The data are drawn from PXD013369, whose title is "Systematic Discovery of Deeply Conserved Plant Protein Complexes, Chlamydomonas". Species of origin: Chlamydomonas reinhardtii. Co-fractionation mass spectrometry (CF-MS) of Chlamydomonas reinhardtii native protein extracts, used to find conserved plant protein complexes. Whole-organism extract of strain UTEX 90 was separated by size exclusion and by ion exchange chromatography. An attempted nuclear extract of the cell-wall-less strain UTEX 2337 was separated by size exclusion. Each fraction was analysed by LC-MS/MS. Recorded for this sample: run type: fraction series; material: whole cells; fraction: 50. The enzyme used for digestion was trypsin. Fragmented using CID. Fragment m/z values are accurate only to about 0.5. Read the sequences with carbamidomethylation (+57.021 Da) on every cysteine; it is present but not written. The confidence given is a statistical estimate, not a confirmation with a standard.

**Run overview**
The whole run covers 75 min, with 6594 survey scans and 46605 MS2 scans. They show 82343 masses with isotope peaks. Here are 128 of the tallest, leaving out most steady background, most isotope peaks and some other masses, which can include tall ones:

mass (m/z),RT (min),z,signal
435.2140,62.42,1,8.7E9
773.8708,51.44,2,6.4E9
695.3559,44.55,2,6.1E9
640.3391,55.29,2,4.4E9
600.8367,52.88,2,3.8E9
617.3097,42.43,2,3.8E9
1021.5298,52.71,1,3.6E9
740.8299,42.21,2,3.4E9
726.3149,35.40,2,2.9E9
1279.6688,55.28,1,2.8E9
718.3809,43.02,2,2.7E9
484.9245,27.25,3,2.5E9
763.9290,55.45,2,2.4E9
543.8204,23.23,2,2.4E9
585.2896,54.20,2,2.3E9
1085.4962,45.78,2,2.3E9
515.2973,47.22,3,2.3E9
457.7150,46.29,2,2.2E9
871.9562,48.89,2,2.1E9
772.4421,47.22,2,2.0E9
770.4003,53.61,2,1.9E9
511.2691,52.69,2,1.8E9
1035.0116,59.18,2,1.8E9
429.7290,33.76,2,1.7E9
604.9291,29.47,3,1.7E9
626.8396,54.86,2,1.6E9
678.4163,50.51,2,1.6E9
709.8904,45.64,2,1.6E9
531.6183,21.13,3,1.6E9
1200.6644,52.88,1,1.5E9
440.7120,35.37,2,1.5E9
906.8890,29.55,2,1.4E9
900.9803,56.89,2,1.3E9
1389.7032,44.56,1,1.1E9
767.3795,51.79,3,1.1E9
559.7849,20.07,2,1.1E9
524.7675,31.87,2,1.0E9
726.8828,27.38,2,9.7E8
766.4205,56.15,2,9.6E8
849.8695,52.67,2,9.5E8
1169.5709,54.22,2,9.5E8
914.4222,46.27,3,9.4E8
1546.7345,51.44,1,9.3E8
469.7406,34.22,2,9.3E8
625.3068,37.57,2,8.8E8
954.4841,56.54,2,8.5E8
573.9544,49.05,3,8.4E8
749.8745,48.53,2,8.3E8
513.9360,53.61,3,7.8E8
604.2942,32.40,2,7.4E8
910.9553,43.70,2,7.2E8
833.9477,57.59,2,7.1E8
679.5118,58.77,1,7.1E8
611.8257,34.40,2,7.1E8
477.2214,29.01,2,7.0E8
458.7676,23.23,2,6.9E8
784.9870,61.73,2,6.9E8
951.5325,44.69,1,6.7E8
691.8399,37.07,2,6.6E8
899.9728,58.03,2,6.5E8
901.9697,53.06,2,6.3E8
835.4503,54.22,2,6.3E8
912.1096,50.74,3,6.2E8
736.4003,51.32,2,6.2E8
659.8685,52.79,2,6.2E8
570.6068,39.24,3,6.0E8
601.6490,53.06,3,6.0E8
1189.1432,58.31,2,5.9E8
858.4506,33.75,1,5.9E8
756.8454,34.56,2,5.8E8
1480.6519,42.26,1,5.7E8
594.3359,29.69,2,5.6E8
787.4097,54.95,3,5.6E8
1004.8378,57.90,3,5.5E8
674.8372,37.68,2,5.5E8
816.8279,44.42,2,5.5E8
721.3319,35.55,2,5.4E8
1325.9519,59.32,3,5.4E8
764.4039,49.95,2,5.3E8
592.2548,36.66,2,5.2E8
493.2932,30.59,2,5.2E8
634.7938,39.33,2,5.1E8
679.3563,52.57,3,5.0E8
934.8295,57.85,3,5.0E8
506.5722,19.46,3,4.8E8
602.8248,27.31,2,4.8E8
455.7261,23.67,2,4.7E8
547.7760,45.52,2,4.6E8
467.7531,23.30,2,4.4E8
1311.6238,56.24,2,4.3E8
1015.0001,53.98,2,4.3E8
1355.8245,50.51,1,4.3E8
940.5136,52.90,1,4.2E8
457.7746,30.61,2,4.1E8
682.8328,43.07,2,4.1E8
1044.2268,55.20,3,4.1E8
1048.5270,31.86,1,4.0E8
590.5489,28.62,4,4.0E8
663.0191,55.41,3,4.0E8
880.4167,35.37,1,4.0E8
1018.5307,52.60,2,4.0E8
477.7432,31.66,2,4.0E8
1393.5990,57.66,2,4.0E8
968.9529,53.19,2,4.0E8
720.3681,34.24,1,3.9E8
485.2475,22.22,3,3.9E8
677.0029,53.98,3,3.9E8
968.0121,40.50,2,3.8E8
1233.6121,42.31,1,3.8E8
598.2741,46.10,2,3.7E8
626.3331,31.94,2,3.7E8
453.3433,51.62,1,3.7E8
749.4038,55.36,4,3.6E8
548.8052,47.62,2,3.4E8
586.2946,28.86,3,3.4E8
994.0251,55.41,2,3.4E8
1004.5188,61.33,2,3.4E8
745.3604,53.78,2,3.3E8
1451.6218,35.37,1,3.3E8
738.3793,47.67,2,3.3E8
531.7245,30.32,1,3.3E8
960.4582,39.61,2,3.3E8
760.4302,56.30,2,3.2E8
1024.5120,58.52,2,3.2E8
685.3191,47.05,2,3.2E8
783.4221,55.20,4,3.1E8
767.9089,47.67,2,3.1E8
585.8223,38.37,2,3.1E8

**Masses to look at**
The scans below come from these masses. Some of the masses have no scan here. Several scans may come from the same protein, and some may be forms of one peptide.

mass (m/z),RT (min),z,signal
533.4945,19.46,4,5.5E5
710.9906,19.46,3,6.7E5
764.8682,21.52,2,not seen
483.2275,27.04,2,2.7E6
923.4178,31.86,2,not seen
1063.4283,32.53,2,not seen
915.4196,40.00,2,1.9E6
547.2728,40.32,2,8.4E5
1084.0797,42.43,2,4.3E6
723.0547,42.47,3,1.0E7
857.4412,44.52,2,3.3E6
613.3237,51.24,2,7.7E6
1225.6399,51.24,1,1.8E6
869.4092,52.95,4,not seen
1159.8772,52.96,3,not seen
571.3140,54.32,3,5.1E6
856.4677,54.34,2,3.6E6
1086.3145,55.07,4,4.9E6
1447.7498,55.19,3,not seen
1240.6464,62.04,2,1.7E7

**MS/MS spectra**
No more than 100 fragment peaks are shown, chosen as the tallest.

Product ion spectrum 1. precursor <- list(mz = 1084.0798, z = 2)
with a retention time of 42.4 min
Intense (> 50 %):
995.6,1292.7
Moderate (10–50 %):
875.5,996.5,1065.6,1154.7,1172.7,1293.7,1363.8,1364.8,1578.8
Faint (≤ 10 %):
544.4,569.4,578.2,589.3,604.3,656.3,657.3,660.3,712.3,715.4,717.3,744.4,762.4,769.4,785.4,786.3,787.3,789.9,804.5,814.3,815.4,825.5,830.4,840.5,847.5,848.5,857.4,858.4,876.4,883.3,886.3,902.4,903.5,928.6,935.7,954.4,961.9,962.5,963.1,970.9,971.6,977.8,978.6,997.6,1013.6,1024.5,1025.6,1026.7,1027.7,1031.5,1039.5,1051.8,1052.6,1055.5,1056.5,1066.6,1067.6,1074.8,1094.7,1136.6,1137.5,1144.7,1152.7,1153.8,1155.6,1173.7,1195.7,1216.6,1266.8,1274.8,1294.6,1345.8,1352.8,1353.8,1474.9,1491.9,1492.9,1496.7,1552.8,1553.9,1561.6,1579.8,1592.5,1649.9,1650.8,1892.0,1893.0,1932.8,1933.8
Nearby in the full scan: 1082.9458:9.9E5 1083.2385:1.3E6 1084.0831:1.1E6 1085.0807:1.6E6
Peptide: LLAGYASQAPTVPLESGHVTR (very strong)
Peak labels:
mz,ion
1292.7,y12
995.6,y9
1293.7,y12 13C
1363.8,y13
996.5,y9 13C
875.5,b9
1578.8,y15
1172.7,b12
1154.7,b12-H2O
857.4,b9-H2O
1579.8,y15 13C
656.3,y6
1491.9,y14
1649.9,y16
804.5,b8
1173.7,b12 13C
1094.7,y10
1892.0,b19
876.4,b9 13C
1056.5,b11-NH3
1650.8,y16 13C
1195.7,y11
589.3,b6
785.4,y7
1492.9,y14 13C
1893.0,b19 13C
657.3,y6 13C
1345.8,y13-H2O
847.5,a9
825.5,y16 2+
1055.5,b11-H2O
569.4,y5

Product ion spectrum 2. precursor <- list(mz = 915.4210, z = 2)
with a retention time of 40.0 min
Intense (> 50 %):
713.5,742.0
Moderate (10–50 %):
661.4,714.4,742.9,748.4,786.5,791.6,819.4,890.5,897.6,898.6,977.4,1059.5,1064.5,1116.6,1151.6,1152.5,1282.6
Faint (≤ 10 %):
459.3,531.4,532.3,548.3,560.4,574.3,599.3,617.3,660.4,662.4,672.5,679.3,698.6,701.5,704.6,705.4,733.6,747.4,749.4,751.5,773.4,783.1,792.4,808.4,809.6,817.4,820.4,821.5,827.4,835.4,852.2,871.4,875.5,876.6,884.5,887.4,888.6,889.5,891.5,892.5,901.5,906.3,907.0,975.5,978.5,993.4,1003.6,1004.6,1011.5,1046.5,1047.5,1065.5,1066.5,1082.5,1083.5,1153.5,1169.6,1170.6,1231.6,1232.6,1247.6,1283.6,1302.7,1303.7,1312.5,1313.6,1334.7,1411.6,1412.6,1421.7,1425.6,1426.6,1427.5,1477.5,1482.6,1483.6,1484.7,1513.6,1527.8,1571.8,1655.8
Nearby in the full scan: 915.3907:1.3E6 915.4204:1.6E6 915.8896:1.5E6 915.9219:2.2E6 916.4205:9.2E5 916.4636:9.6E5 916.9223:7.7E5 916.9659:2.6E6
Peptide: LGFTEMSSSAASSDAAAAR (very strong)
Peak labels:
mz,ion
748.4,y8 or b7-H2O
819.4,y9
1151.6,y13
1064.5,y12
977.4,y11
890.5,y10
661.4,y7 or b6-H2O
1152.5,y13 13C
1282.6,y14
1046.5,y12-H2O
820.4,y9 13C
1065.5,y12 13C
1283.6,y14 13C
1082.5,b11
978.5,y11 13C
993.4,b10-H2O
891.5,y10 13C
1083.5,b11 13C
1011.5,b10
574.3,y6
835.4,b8-H2O
1411.6,y15
459.3,y5
1513.6,b16
1169.6,b12
1412.6,y15 13C
1655.8,b18
679.3,b6
548.3,b5

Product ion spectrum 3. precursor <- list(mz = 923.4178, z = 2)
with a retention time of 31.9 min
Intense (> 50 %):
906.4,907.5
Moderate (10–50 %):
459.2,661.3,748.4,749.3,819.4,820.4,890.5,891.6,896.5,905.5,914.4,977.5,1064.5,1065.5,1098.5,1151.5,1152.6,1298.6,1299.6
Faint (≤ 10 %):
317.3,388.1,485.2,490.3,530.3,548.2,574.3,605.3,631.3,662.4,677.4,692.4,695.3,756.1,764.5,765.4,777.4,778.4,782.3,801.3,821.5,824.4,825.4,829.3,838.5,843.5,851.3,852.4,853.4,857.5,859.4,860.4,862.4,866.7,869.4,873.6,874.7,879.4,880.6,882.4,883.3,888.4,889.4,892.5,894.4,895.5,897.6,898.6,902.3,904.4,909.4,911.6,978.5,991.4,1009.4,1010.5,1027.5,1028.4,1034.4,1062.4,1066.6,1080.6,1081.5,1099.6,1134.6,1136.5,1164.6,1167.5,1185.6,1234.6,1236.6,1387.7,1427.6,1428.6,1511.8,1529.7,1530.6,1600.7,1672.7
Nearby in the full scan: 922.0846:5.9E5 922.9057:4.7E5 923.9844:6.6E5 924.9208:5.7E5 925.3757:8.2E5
Against scan 2, this peptide measures about 15.99 Da heavier. The peaks in common include scan 2's b5, y5, y6, y9, y10, y11, y12 and y13. Moved by the same mass: that scan's b6 to 695.3, b10 to 1027.5, b11 to 1098.5, b12 to 1185.6, b16 to 1529.7.
Peptide: LGFTEM[Oxidation]SSSAASSDAAAAR (very strong)
Peak labels:
mz,ion
748.4,y8
819.4,y9
890.5,y10
1151.5,y13
977.5,y11
1064.5,y12
914.4,prec-H2O 2+
820.4,y9 13C
1298.6,y14
749.3,y8 13C
661.3,y7
1152.6,y13 13C
1299.6,y14 13C
1065.5,y12 13C
459.2,y5
1098.5,b11
978.5,y11 13C
1080.6,b11-H2O
1427.6,y15
1027.5,b10
851.3,b8-H2O
1529.7,b16
1009.4,b10-H2O
1099.6,b11 13C
1387.7,b14
1081.5,b11-H2O 13C
869.4,b8
1428.6,y15 13C
662.4,y7 13C
574.3,y6
317.3,y3
1028.4,b10 13C
1167.5,b12-H2O
852.4,b8-H2O 13C
1010.5,b10-H2O 13C
695.3,b6
1530.6,b16 13C
548.2,b5
782.3,b7
677.4,b6-H2O
530.3,b5-H2O
1185.6,b12
1600.7,b17

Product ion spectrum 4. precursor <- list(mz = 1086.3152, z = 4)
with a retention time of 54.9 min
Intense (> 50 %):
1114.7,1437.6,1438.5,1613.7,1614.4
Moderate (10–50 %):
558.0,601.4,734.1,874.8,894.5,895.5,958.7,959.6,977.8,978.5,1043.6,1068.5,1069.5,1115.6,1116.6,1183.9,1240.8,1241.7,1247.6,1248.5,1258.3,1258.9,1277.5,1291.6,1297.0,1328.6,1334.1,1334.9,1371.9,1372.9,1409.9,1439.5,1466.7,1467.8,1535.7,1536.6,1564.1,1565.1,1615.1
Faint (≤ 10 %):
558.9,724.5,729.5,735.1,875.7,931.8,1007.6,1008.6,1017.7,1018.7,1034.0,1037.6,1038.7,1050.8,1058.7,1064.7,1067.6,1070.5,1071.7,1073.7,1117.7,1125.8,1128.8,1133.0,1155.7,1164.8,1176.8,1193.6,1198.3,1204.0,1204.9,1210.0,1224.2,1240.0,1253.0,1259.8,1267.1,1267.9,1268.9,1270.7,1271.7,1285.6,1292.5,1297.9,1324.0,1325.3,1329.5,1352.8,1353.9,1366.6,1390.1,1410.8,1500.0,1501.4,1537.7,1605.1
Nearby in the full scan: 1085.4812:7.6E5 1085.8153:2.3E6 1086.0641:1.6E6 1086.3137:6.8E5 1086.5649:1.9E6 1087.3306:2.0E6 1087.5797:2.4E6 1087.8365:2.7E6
Peptide: NIIQVYNIEGHAGPQLLNDVYTVHLAPVGVPCQGAPTDLR picked at isotope +3 (very weak); or NIIQVYNIEGHAGPQLLN[Deamidated]DVYTVHLAPVGVPCQGAPTDLR picked at isotope +2 (very weak); or N[Deamidated]IIQVYNIEGHAGPQLLNDVYTVHLAPVGVPCQGAPTDLR picked at isotope +2 (very weak); or NIIQVYN[Deamidated]IEGHAGPQLLNDVYTVHLAPVGVPCQGAPTDLR picked at isotope +2 (very weak)
Peak labels (first sequence):
mz,ion
1437.6,b26 2+
1613.7,b30 2+
1114.7,y10
1115.6,y10 13C
558.0,y10 2+
1334.1,y37 3+
734.1,y14 2+
1466.7,y14
1258.3,y35 3+
1535.7,b28 2+
874.8,b16 2+
894.5,y17 2+
1297.0,y24 2+
958.7,b8 or b26 3+
601.4,y5
1564.1,b29 2+
977.8,y27 3+
1467.8,y14 13C
1409.9,b13
729.5,y7
1270.7,y12
1017.7,y9
1410.8,b13 13C
1352.8,b12
1240.0,y23 2+
1176.8,b21 2+
1125.8,y21 2+
1271.7,y12 13C
1018.7,y9 13C

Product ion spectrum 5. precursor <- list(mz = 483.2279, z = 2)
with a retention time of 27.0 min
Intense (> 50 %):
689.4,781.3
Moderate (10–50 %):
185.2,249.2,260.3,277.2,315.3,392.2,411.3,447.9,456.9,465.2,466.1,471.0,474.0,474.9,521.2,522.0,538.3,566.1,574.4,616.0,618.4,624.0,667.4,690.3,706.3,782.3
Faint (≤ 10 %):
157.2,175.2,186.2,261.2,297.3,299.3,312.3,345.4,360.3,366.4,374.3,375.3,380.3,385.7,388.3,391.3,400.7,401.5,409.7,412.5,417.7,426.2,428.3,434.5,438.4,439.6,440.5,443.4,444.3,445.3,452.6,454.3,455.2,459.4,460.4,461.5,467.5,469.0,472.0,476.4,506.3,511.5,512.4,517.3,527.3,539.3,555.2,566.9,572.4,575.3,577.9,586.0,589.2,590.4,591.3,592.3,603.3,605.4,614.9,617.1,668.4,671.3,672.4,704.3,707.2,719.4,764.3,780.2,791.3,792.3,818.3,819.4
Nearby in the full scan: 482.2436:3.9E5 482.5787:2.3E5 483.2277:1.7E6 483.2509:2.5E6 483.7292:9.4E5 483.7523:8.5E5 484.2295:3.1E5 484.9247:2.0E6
Peptide: FEDWVNR (strong)
Peak labels:
mz,ion
689.4,y5
474.0,prec-H2O 2+
690.3,y5 13C
249.2,a2
574.4,y4
392.2,b3
277.2,b2
345.4,y5 2+
157.2,y1-H2O
818.3,y6
791.3,b6
575.3,y4 13C
388.3,y3
175.2,y1
374.3,b3-H2O
792.3,b6 13C

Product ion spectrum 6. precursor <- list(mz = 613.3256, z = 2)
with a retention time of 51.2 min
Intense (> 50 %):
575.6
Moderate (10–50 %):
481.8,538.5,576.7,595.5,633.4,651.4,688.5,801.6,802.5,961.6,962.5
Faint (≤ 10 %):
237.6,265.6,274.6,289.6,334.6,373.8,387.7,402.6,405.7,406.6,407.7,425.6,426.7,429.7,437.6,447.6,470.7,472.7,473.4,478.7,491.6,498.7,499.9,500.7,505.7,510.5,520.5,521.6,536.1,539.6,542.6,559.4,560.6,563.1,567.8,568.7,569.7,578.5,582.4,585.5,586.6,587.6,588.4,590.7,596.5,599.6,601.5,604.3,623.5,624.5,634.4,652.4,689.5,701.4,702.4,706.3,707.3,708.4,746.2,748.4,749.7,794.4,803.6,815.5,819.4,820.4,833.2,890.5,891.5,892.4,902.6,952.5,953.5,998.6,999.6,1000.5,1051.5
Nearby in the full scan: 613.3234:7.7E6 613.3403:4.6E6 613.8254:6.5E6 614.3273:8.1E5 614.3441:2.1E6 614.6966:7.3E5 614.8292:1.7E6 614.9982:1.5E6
Peptide: TYCLLPGFVR (very strong)
Peak labels:
mz,ion
575.6,y5
651.4,b5
961.6,y8
688.5,y6
633.4,b5-H2O
801.6,y7
576.7,y5 13C
538.5,b4
962.5,y8 13C
802.5,y7 13C
652.4,b5 13C
689.5,y6 13C
520.5,b4-H2O
634.4,b5-H2O 13C
623.5,a5
563.1,y9 2+
539.6,b4 13C
952.5,b8
748.4,b6
521.6,b4-H2O 13C
953.5,b8 13C

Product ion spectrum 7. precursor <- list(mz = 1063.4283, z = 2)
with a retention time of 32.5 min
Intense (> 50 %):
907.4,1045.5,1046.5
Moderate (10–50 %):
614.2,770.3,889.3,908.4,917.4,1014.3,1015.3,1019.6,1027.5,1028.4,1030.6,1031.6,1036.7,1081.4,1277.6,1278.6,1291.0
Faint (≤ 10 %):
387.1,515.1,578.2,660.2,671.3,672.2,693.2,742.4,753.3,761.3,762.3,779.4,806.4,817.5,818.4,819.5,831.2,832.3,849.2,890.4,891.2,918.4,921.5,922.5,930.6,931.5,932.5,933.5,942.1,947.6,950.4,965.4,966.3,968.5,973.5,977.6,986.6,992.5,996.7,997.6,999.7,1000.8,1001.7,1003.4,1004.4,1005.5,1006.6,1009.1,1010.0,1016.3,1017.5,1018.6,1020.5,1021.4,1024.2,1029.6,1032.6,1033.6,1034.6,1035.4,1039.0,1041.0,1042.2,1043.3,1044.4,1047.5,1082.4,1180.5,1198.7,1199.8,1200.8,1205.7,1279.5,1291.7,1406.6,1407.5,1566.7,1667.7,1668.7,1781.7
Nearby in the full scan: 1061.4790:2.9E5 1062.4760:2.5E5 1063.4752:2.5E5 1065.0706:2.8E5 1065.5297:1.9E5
Peptide: ATATNTCEPVCDLDQCDR (very strong)
Peak labels:
mz,ion
1045.5,b10
1046.5,b10 13C
1277.6,y10
1278.6,y10 13C
1081.4,y8
1027.5,b10-H2O
1205.7,b11
968.5,y16-H2O 2+
1406.6,y11
832.3,b8-NH3
1407.5,y11 13C
578.2,y4
1082.4,y8 13C
921.5,y7
693.2,y5
806.4,y6
1566.7,y12
1781.7,y14
1180.5,y9
1667.7,y13
1668.7,y13 13C

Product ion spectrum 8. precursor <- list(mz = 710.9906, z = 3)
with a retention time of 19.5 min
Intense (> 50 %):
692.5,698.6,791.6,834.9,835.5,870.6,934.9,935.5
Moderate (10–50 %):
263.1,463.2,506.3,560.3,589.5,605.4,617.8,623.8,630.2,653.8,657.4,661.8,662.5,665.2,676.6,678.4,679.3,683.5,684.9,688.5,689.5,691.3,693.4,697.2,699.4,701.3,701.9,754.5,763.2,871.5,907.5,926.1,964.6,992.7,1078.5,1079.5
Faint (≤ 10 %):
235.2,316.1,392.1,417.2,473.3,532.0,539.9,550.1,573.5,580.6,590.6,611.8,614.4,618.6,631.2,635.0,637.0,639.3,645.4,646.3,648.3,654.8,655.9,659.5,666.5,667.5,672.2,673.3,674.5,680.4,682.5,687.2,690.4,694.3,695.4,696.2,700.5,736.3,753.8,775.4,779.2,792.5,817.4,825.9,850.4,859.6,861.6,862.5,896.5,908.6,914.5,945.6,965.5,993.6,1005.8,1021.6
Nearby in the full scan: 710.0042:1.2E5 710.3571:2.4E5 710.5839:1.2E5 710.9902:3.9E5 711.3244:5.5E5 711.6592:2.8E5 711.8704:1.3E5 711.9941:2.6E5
Peptide: FDEASGEPTHDKEGNALEGK (very strong)
Peak labels:
mz,ion
834.9,y16 2+
698.6,y13 2+
870.6,y17 2+
791.6,y15 2+
934.9,y18 2+
992.7,y19 2+
964.6,b18 2+
926.1,y18-H2O 2+
623.8,y18 3+
688.5,y7
263.1,b2
763.2,y14 2+
463.2,b4
861.6,y17-H2O 2+
614.4,y6-NH3
817.4,y8
392.1,b3
945.6,y9
736.3,b7
235.2,a2
550.1,b5

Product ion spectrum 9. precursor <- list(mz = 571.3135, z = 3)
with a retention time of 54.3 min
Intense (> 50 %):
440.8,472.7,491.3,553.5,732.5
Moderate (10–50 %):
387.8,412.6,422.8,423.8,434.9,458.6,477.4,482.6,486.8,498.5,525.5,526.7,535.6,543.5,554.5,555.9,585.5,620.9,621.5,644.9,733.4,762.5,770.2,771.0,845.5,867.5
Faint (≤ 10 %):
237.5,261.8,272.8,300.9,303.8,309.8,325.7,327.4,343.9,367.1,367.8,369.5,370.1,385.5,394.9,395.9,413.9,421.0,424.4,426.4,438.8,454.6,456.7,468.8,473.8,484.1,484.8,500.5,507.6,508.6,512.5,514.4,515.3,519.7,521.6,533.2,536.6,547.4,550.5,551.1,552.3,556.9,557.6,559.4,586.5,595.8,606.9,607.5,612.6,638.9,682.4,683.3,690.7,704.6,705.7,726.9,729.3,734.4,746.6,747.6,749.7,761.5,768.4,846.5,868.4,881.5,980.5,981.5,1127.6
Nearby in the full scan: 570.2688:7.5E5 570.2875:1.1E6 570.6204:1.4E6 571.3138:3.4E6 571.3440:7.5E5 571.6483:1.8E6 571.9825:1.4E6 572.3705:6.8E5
Peptide: DVRWPNVIFLPAER (very strong)
Peak labels:
mz,ion
732.5,y6
472.7,y8 2+ or y4
620.9,b10 2+
733.4,y6 13C
867.5,b7
585.5,y5
845.5,y7
868.4,b7 13C
980.5,b8
846.5,y7 13C
749.7,y12 2+
586.5,y5 13C
768.4,b6
981.5,b8 13C
1127.6,b9

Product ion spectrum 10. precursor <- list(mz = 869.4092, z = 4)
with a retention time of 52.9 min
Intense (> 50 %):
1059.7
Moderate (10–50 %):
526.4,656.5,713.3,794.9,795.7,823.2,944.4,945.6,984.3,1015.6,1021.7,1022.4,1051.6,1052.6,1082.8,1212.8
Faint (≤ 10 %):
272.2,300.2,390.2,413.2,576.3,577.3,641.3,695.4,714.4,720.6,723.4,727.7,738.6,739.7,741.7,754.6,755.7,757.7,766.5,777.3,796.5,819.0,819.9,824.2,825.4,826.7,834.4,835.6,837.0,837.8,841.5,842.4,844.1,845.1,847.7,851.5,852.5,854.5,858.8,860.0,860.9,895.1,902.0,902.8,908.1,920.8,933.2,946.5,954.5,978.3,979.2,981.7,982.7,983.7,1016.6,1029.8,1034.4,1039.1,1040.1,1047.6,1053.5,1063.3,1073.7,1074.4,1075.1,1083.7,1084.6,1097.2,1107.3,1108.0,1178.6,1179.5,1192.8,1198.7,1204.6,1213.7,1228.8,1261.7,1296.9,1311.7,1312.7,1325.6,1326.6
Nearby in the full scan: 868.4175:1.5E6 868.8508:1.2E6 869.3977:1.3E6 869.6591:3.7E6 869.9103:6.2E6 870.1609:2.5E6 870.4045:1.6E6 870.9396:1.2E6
Peptide: WLLIDLEHAGLHDCDCSGAPYPLQHWSQR (very strong)
Peak labels:
mz,ion
1021.7,y26 3+
1082.8,b19 2+
656.5,y10 2+
526.4,b4 or y8 2+
1051.6,y8
1212.8,b21 2+
1052.6,y8 13C
713.3,y5
841.5,y6
844.1,y14 2+
1039.1,y17 2+
1311.7,y10
1312.7,y10 13C
576.3,y4
272.2,a2
413.2,b3
842.4,y6 13C
714.4,y5 13C
300.2,b2
895.1,b15 2+
954.5,y7
695.4,y5-H2O
390.2,y3
754.6,b6
577.3,y4 13C
641.3,b5
1261.7,b11

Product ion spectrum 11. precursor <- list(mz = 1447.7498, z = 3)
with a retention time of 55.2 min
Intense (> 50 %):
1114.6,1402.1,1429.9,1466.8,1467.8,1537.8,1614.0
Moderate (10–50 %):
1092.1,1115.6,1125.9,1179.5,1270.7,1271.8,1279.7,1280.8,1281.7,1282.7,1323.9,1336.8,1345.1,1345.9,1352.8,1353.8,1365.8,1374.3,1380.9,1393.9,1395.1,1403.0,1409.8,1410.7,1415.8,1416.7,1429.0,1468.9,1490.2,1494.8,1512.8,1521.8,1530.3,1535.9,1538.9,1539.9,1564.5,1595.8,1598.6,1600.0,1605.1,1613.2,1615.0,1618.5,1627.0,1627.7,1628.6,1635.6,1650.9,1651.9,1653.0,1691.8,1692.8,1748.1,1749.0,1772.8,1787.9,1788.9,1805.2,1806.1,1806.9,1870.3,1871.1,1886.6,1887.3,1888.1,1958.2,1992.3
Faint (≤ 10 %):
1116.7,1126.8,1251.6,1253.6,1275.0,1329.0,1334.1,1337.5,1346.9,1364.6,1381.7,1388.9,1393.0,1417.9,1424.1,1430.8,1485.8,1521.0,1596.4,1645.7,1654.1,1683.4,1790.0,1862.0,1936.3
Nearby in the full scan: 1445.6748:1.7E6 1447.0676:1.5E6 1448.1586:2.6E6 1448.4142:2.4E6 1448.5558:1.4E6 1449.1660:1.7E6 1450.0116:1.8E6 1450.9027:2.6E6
Peptide: NIIQVYNIEGHAGPQLLN[Deamidated]DVYTVHLAPVGVPCQGAPTDLR picked at isotope +1 (weak); or NIIQVYNIEGHAGPQ[Deamidated]LLNDVYTVHLAPVGVPCQGAPTDLR picked at isotope +1 (very weak)
Peak labels (first sequence):
mz,ion
1466.8,y14
1467.8,y14 13C
1114.6,y10
1402.1,b25 2+
1614.0,b30 2+
1537.8,y15
1538.9,y15 13C
1429.0,b26-H2O 2+
1345.9,b24 2+
1494.8,y28 2+
1530.3,y29 2+
1787.9,y17
1788.9,y17 13C
1352.8,b12
1691.8,y32 2+
1535.9,b28 2+
1115.6,y10 13C
1650.9,y16
1651.9,y16 13C
1125.9,y21 2+
1270.7,y12
1271.8,y12 13C
1564.5,b29 2+

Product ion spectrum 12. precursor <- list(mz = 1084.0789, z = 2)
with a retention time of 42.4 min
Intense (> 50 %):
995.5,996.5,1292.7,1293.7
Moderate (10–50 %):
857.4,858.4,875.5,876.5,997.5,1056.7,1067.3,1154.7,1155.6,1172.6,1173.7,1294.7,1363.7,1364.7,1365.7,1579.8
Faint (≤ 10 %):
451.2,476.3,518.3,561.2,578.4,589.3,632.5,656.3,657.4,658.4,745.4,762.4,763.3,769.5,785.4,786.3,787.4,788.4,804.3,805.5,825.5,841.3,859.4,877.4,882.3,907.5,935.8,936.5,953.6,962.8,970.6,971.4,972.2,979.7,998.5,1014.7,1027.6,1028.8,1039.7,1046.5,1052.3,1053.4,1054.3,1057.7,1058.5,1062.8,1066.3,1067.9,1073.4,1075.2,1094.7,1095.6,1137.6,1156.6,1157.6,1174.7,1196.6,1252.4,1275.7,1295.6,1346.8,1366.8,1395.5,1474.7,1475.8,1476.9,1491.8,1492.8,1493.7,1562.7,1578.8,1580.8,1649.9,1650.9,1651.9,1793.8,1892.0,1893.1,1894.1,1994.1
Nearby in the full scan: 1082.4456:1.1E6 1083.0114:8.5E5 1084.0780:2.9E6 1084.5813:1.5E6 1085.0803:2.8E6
The same precursor as scan 1 and at about the same time. Shared peaks include scan 1's y9, y10, y12, y13, y14, y15, y16 and y16 2+.
Peptide: LLAGYASQAPTVPLESGHVTR (very strong)
Peak labels:
mz,ion
995.5,y9
1292.7,y12
1364.7,b14-H2O
1363.7,y13
875.5,b9
1172.6,b12
858.4,b9-NH3
1155.6,b12-NH3
1154.7,b12-H2O
857.4,b9-H2O
971.4,y19 2+
656.3,y6
1578.8,y15
804.3,b8
786.3,b8-H2O
1027.6,y20 2+
1156.6,b12-NH3 13C
1491.8,y14
1649.9,y16
785.4,y7
589.3,b6
825.5,y16 2+
859.4,b9-NH3 13C
805.5,b8 13C
1075.2,prec-H2O 2+
1275.7,y12-NH3
1094.7,y10
1474.7,y14-NH3
1892.0,b19
518.3,b5
1073.4,b11

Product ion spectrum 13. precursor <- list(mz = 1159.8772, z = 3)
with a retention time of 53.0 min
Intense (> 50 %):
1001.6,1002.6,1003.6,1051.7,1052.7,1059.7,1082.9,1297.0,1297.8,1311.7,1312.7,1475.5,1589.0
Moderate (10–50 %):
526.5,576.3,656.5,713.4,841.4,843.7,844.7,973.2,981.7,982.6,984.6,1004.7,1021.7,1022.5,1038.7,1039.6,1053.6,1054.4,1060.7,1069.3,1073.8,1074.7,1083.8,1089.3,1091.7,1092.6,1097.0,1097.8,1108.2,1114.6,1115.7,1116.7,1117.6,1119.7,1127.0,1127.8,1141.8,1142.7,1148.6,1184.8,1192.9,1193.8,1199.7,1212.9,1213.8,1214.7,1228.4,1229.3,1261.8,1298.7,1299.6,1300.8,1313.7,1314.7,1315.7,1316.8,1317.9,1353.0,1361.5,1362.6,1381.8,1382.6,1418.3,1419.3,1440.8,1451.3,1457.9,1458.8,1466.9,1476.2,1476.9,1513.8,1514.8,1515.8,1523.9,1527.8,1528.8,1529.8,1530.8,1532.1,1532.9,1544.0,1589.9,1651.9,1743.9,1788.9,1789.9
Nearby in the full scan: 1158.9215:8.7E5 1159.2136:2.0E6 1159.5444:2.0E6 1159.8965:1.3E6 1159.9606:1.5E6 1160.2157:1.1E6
Peptide: WLLIDLEHAGLHDCDCSGAPYPLQ[Deamidated]HWSQR picked at isotope +2 (moderate); or WLLIDLEHAGLHDCDCSGAPYPLQHWSQR picked at isotope +3 (very weak)
Peak labels (first sequence):
mz,ion
1002.6,b8-H2O
1082.9,b19 2+
1003.6,b8-H2O 13C
1297.0,y22 2+
1589.0,y27 2+
1059.7,y27 3+
1475.5,y25 2+
1418.3,y24 2+
1532.1,y26 2+
1228.4,y21 2+
1192.9,y20 2+
1361.5,y23 2+
1212.9,b21 2+
844.7,y14 2+
1108.2,y18 2+
1091.7,b9
713.4,y5
1382.6,b24 2+
1544.0,b26 2+
1039.6,y17 2+
1513.8,b13
1092.6,b9 13C
1514.8,b13 13C
1789.9,b15 13C
576.3,y4
1527.8,y13
1148.6,b10
1788.9,b15
526.5,b4
1261.8,b11
1440.8,y12

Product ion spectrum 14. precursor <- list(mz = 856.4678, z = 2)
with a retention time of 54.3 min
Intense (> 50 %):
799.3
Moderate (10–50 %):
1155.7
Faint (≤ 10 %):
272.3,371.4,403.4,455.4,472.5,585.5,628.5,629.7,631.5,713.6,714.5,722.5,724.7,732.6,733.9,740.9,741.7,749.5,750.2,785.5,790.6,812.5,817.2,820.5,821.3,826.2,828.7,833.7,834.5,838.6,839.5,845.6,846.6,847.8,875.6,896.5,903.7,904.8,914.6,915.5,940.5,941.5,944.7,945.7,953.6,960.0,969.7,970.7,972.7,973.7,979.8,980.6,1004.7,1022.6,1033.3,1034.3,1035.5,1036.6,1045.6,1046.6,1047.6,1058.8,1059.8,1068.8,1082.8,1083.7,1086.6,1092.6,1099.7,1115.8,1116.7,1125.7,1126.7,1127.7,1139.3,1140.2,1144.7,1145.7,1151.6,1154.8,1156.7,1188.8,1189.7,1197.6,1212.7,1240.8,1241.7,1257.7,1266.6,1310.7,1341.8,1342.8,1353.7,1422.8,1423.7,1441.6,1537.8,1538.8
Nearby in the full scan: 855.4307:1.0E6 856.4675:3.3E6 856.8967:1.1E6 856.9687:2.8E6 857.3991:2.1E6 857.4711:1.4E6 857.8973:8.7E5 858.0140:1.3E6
Same neutral mass as scan 9, in a different charge state and at about the same time. Recurring here: that scan's b9, y6, y7 and y12 2+.
Peptide: DVRWPNVIFLPAER (very strong)
Peak labels:
mz,ion
799.3,y13 2+
1155.7,y10
1341.8,y11
1156.7,y10 13C
1240.8,b10
1537.8,b13
1342.8,y11 13C
732.6,y6
1058.8,y9
1538.8,b13 13C
845.6,y7
749.5,y12 2+
1127.7,b9
1241.7,b10 13C
846.6,y7 13C
1059.8,y9 13C

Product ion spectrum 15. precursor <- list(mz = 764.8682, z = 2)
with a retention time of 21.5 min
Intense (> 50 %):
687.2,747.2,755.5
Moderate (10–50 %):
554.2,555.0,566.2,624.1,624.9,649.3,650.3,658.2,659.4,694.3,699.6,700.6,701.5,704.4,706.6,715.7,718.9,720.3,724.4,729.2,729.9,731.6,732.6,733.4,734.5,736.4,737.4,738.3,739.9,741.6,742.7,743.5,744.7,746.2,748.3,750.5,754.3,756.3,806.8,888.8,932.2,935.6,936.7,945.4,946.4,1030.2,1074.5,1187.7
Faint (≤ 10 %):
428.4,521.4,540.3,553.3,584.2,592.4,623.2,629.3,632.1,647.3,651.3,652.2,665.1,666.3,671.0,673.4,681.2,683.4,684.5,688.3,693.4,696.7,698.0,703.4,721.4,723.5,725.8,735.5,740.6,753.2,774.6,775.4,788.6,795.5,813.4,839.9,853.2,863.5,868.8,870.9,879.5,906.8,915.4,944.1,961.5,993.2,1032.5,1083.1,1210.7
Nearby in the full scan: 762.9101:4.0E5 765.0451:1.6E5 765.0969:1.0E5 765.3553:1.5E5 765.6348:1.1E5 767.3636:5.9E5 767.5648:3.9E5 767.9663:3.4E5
Peptide: AAAGAGGGAGPAGAAAMSGR (very strong)
Peak labels:
mz,ion
755.5,prec-H2O 2+
888.8,y10
945.4,y11
720.3,y8 or b11-H2O
1187.7,y15
946.4,y11 13C
566.2,b9-H2O
592.4,y6
521.4,y5
623.2,b10-H2O
428.4,a7
1210.7,b17
584.2,b9

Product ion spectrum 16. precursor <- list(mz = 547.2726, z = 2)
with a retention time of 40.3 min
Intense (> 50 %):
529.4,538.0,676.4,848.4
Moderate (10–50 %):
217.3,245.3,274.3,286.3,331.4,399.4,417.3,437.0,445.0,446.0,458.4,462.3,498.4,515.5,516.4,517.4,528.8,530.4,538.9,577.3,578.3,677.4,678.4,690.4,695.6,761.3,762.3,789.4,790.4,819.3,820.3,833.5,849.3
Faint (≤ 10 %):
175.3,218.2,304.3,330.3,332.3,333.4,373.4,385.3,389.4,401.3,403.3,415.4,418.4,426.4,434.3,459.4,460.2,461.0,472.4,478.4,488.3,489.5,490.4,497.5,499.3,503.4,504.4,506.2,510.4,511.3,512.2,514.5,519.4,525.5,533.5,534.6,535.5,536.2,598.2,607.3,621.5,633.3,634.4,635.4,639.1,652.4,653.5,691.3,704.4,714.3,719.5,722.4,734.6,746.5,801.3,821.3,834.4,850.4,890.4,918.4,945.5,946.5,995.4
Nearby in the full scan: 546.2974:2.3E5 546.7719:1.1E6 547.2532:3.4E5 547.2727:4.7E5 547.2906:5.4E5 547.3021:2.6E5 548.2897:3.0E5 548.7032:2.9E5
Peptide: DSTLVDMGVR picked at isotope +1 (very strong)
Peak labels:
mz,ion
538.0,prec-H2O 2+
676.4,y6
577.3,y5
819.3,b8
274.3,y2
789.4,y7
516.4,b5
677.4,y6 13C
446.0,y8 2+
399.4,b4-H2O
790.4,y7 13C
820.3,b8 13C
417.3,b4
498.4,b5-H2O
578.3,y5 13C
286.3,b3-H2O
762.3,b7
462.3,y4
331.4,y3
304.3,b3
918.4,b9
389.4,a4
418.4,b4 13C

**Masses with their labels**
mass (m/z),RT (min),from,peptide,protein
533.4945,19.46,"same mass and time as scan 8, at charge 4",FDEASGEPTHDKEGNALEGK,cysteine--tRNA ligase (A0A2K3DWZ7)
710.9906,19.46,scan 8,FDEASGEPTHDKEGNALEGK,cysteine--tRNA ligase (A0A2K3DWZ7)
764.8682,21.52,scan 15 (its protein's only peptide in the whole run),AAAGAGGGAGPAGAAAMSGR,CFA20 domain-containing protein (A0A2K3DRK1) (rests on one peptide)
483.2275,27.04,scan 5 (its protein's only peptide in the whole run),FEDWVNR,Uncharacterized protein (A0A2K3DLU2) (rests on one peptide)
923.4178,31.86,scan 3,LGFTEM[Oxidation]SSSAASSDAAAAR,cysteine--tRNA ligase (A0A2K3DWZ7)
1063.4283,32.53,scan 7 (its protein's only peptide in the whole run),ATATNTCEPVCDLDQCDR,Uncharacterized protein (A0A2K3E1T7) (rests on one peptide)
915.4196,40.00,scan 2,LGFTEMSSSAASSDAAAAR,cysteine--tRNA ligase (A0A2K3DWZ7)
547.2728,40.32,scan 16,DSTLVDMGVR picked at isotope +1,cysteine--tRNA ligase (A0A2K3DWZ7)
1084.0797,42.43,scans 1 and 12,LLAGYASQAPTVPLESGHVTR,Protein kinase domain-containing protein (A0A2K3DBF5)
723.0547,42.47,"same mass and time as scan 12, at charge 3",LLAGYASQAPTVPLESGHVTR,Protein kinase domain-containing protein (A0A2K3DBF5)
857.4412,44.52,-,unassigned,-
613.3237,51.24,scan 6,TYCLLPGFVR,Protein kinase domain-containing protein (A0A2K3DBF5)
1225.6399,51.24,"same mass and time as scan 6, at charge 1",TYCLLPGFVR,Protein kinase domain-containing protein (A0A2K3DBF5)
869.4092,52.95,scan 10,WLLIDLEHAGLHDCDCSGAPYPLQHWSQR,Protein kinase domain-containing protein (A0A2K3DBF5)
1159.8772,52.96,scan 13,WLLIDLEHAGLHDCDCSGAPYPLQ[Deamidated]HWSQR picked at isotope +2 (uncertain),Protein kinase domain-containing protein (A0A2K3DBF5)
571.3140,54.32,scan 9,DVRWPNVIFLPAER,Protein kinase domain-containing protein (A0A2K3DBF5)
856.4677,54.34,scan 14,DVRWPNVIFLPAER,Protein kinase domain-containing protein (A0A2K3DBF5)
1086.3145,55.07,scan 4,NIIQVYNIEGHAGPQLLNDVYTVHLAPVGVPCQGAPTDLR picked at isotope +3 (uncertain),Protein kinase domain-containing protein (A0A2K3DBF5)
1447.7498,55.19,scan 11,NIIQVYNIEGHAGPQLLN[Deamidated]DVYTVHLAPVGVPCQGAPTDLR picked at isotope +1 (uncertain),"Protein kinase domain-containing protein (A0A2K3DBF5), if the peptide is right"
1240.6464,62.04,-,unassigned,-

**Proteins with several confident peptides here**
- Scans 1, 4, 6, 9, 10, 12, 13 and 14: 5 peptides of Protein kinase domain-containing protein (CHLRE_10g455000v5, A0A2K3DBF5). These scans cover residues 327-347, 354-363, 397-436, 496-509 and 511-539 of its 600 residues. Scan 11 may belong here too.
- Scans 2, 3, 8 and 16: 3 peptides of cysteine--tRNA ligase (CHLRE_03g169850v5, A0A2K3DWZ7). These scans cover residues 589-607, 711-720 and 792-811 of its 861 residues.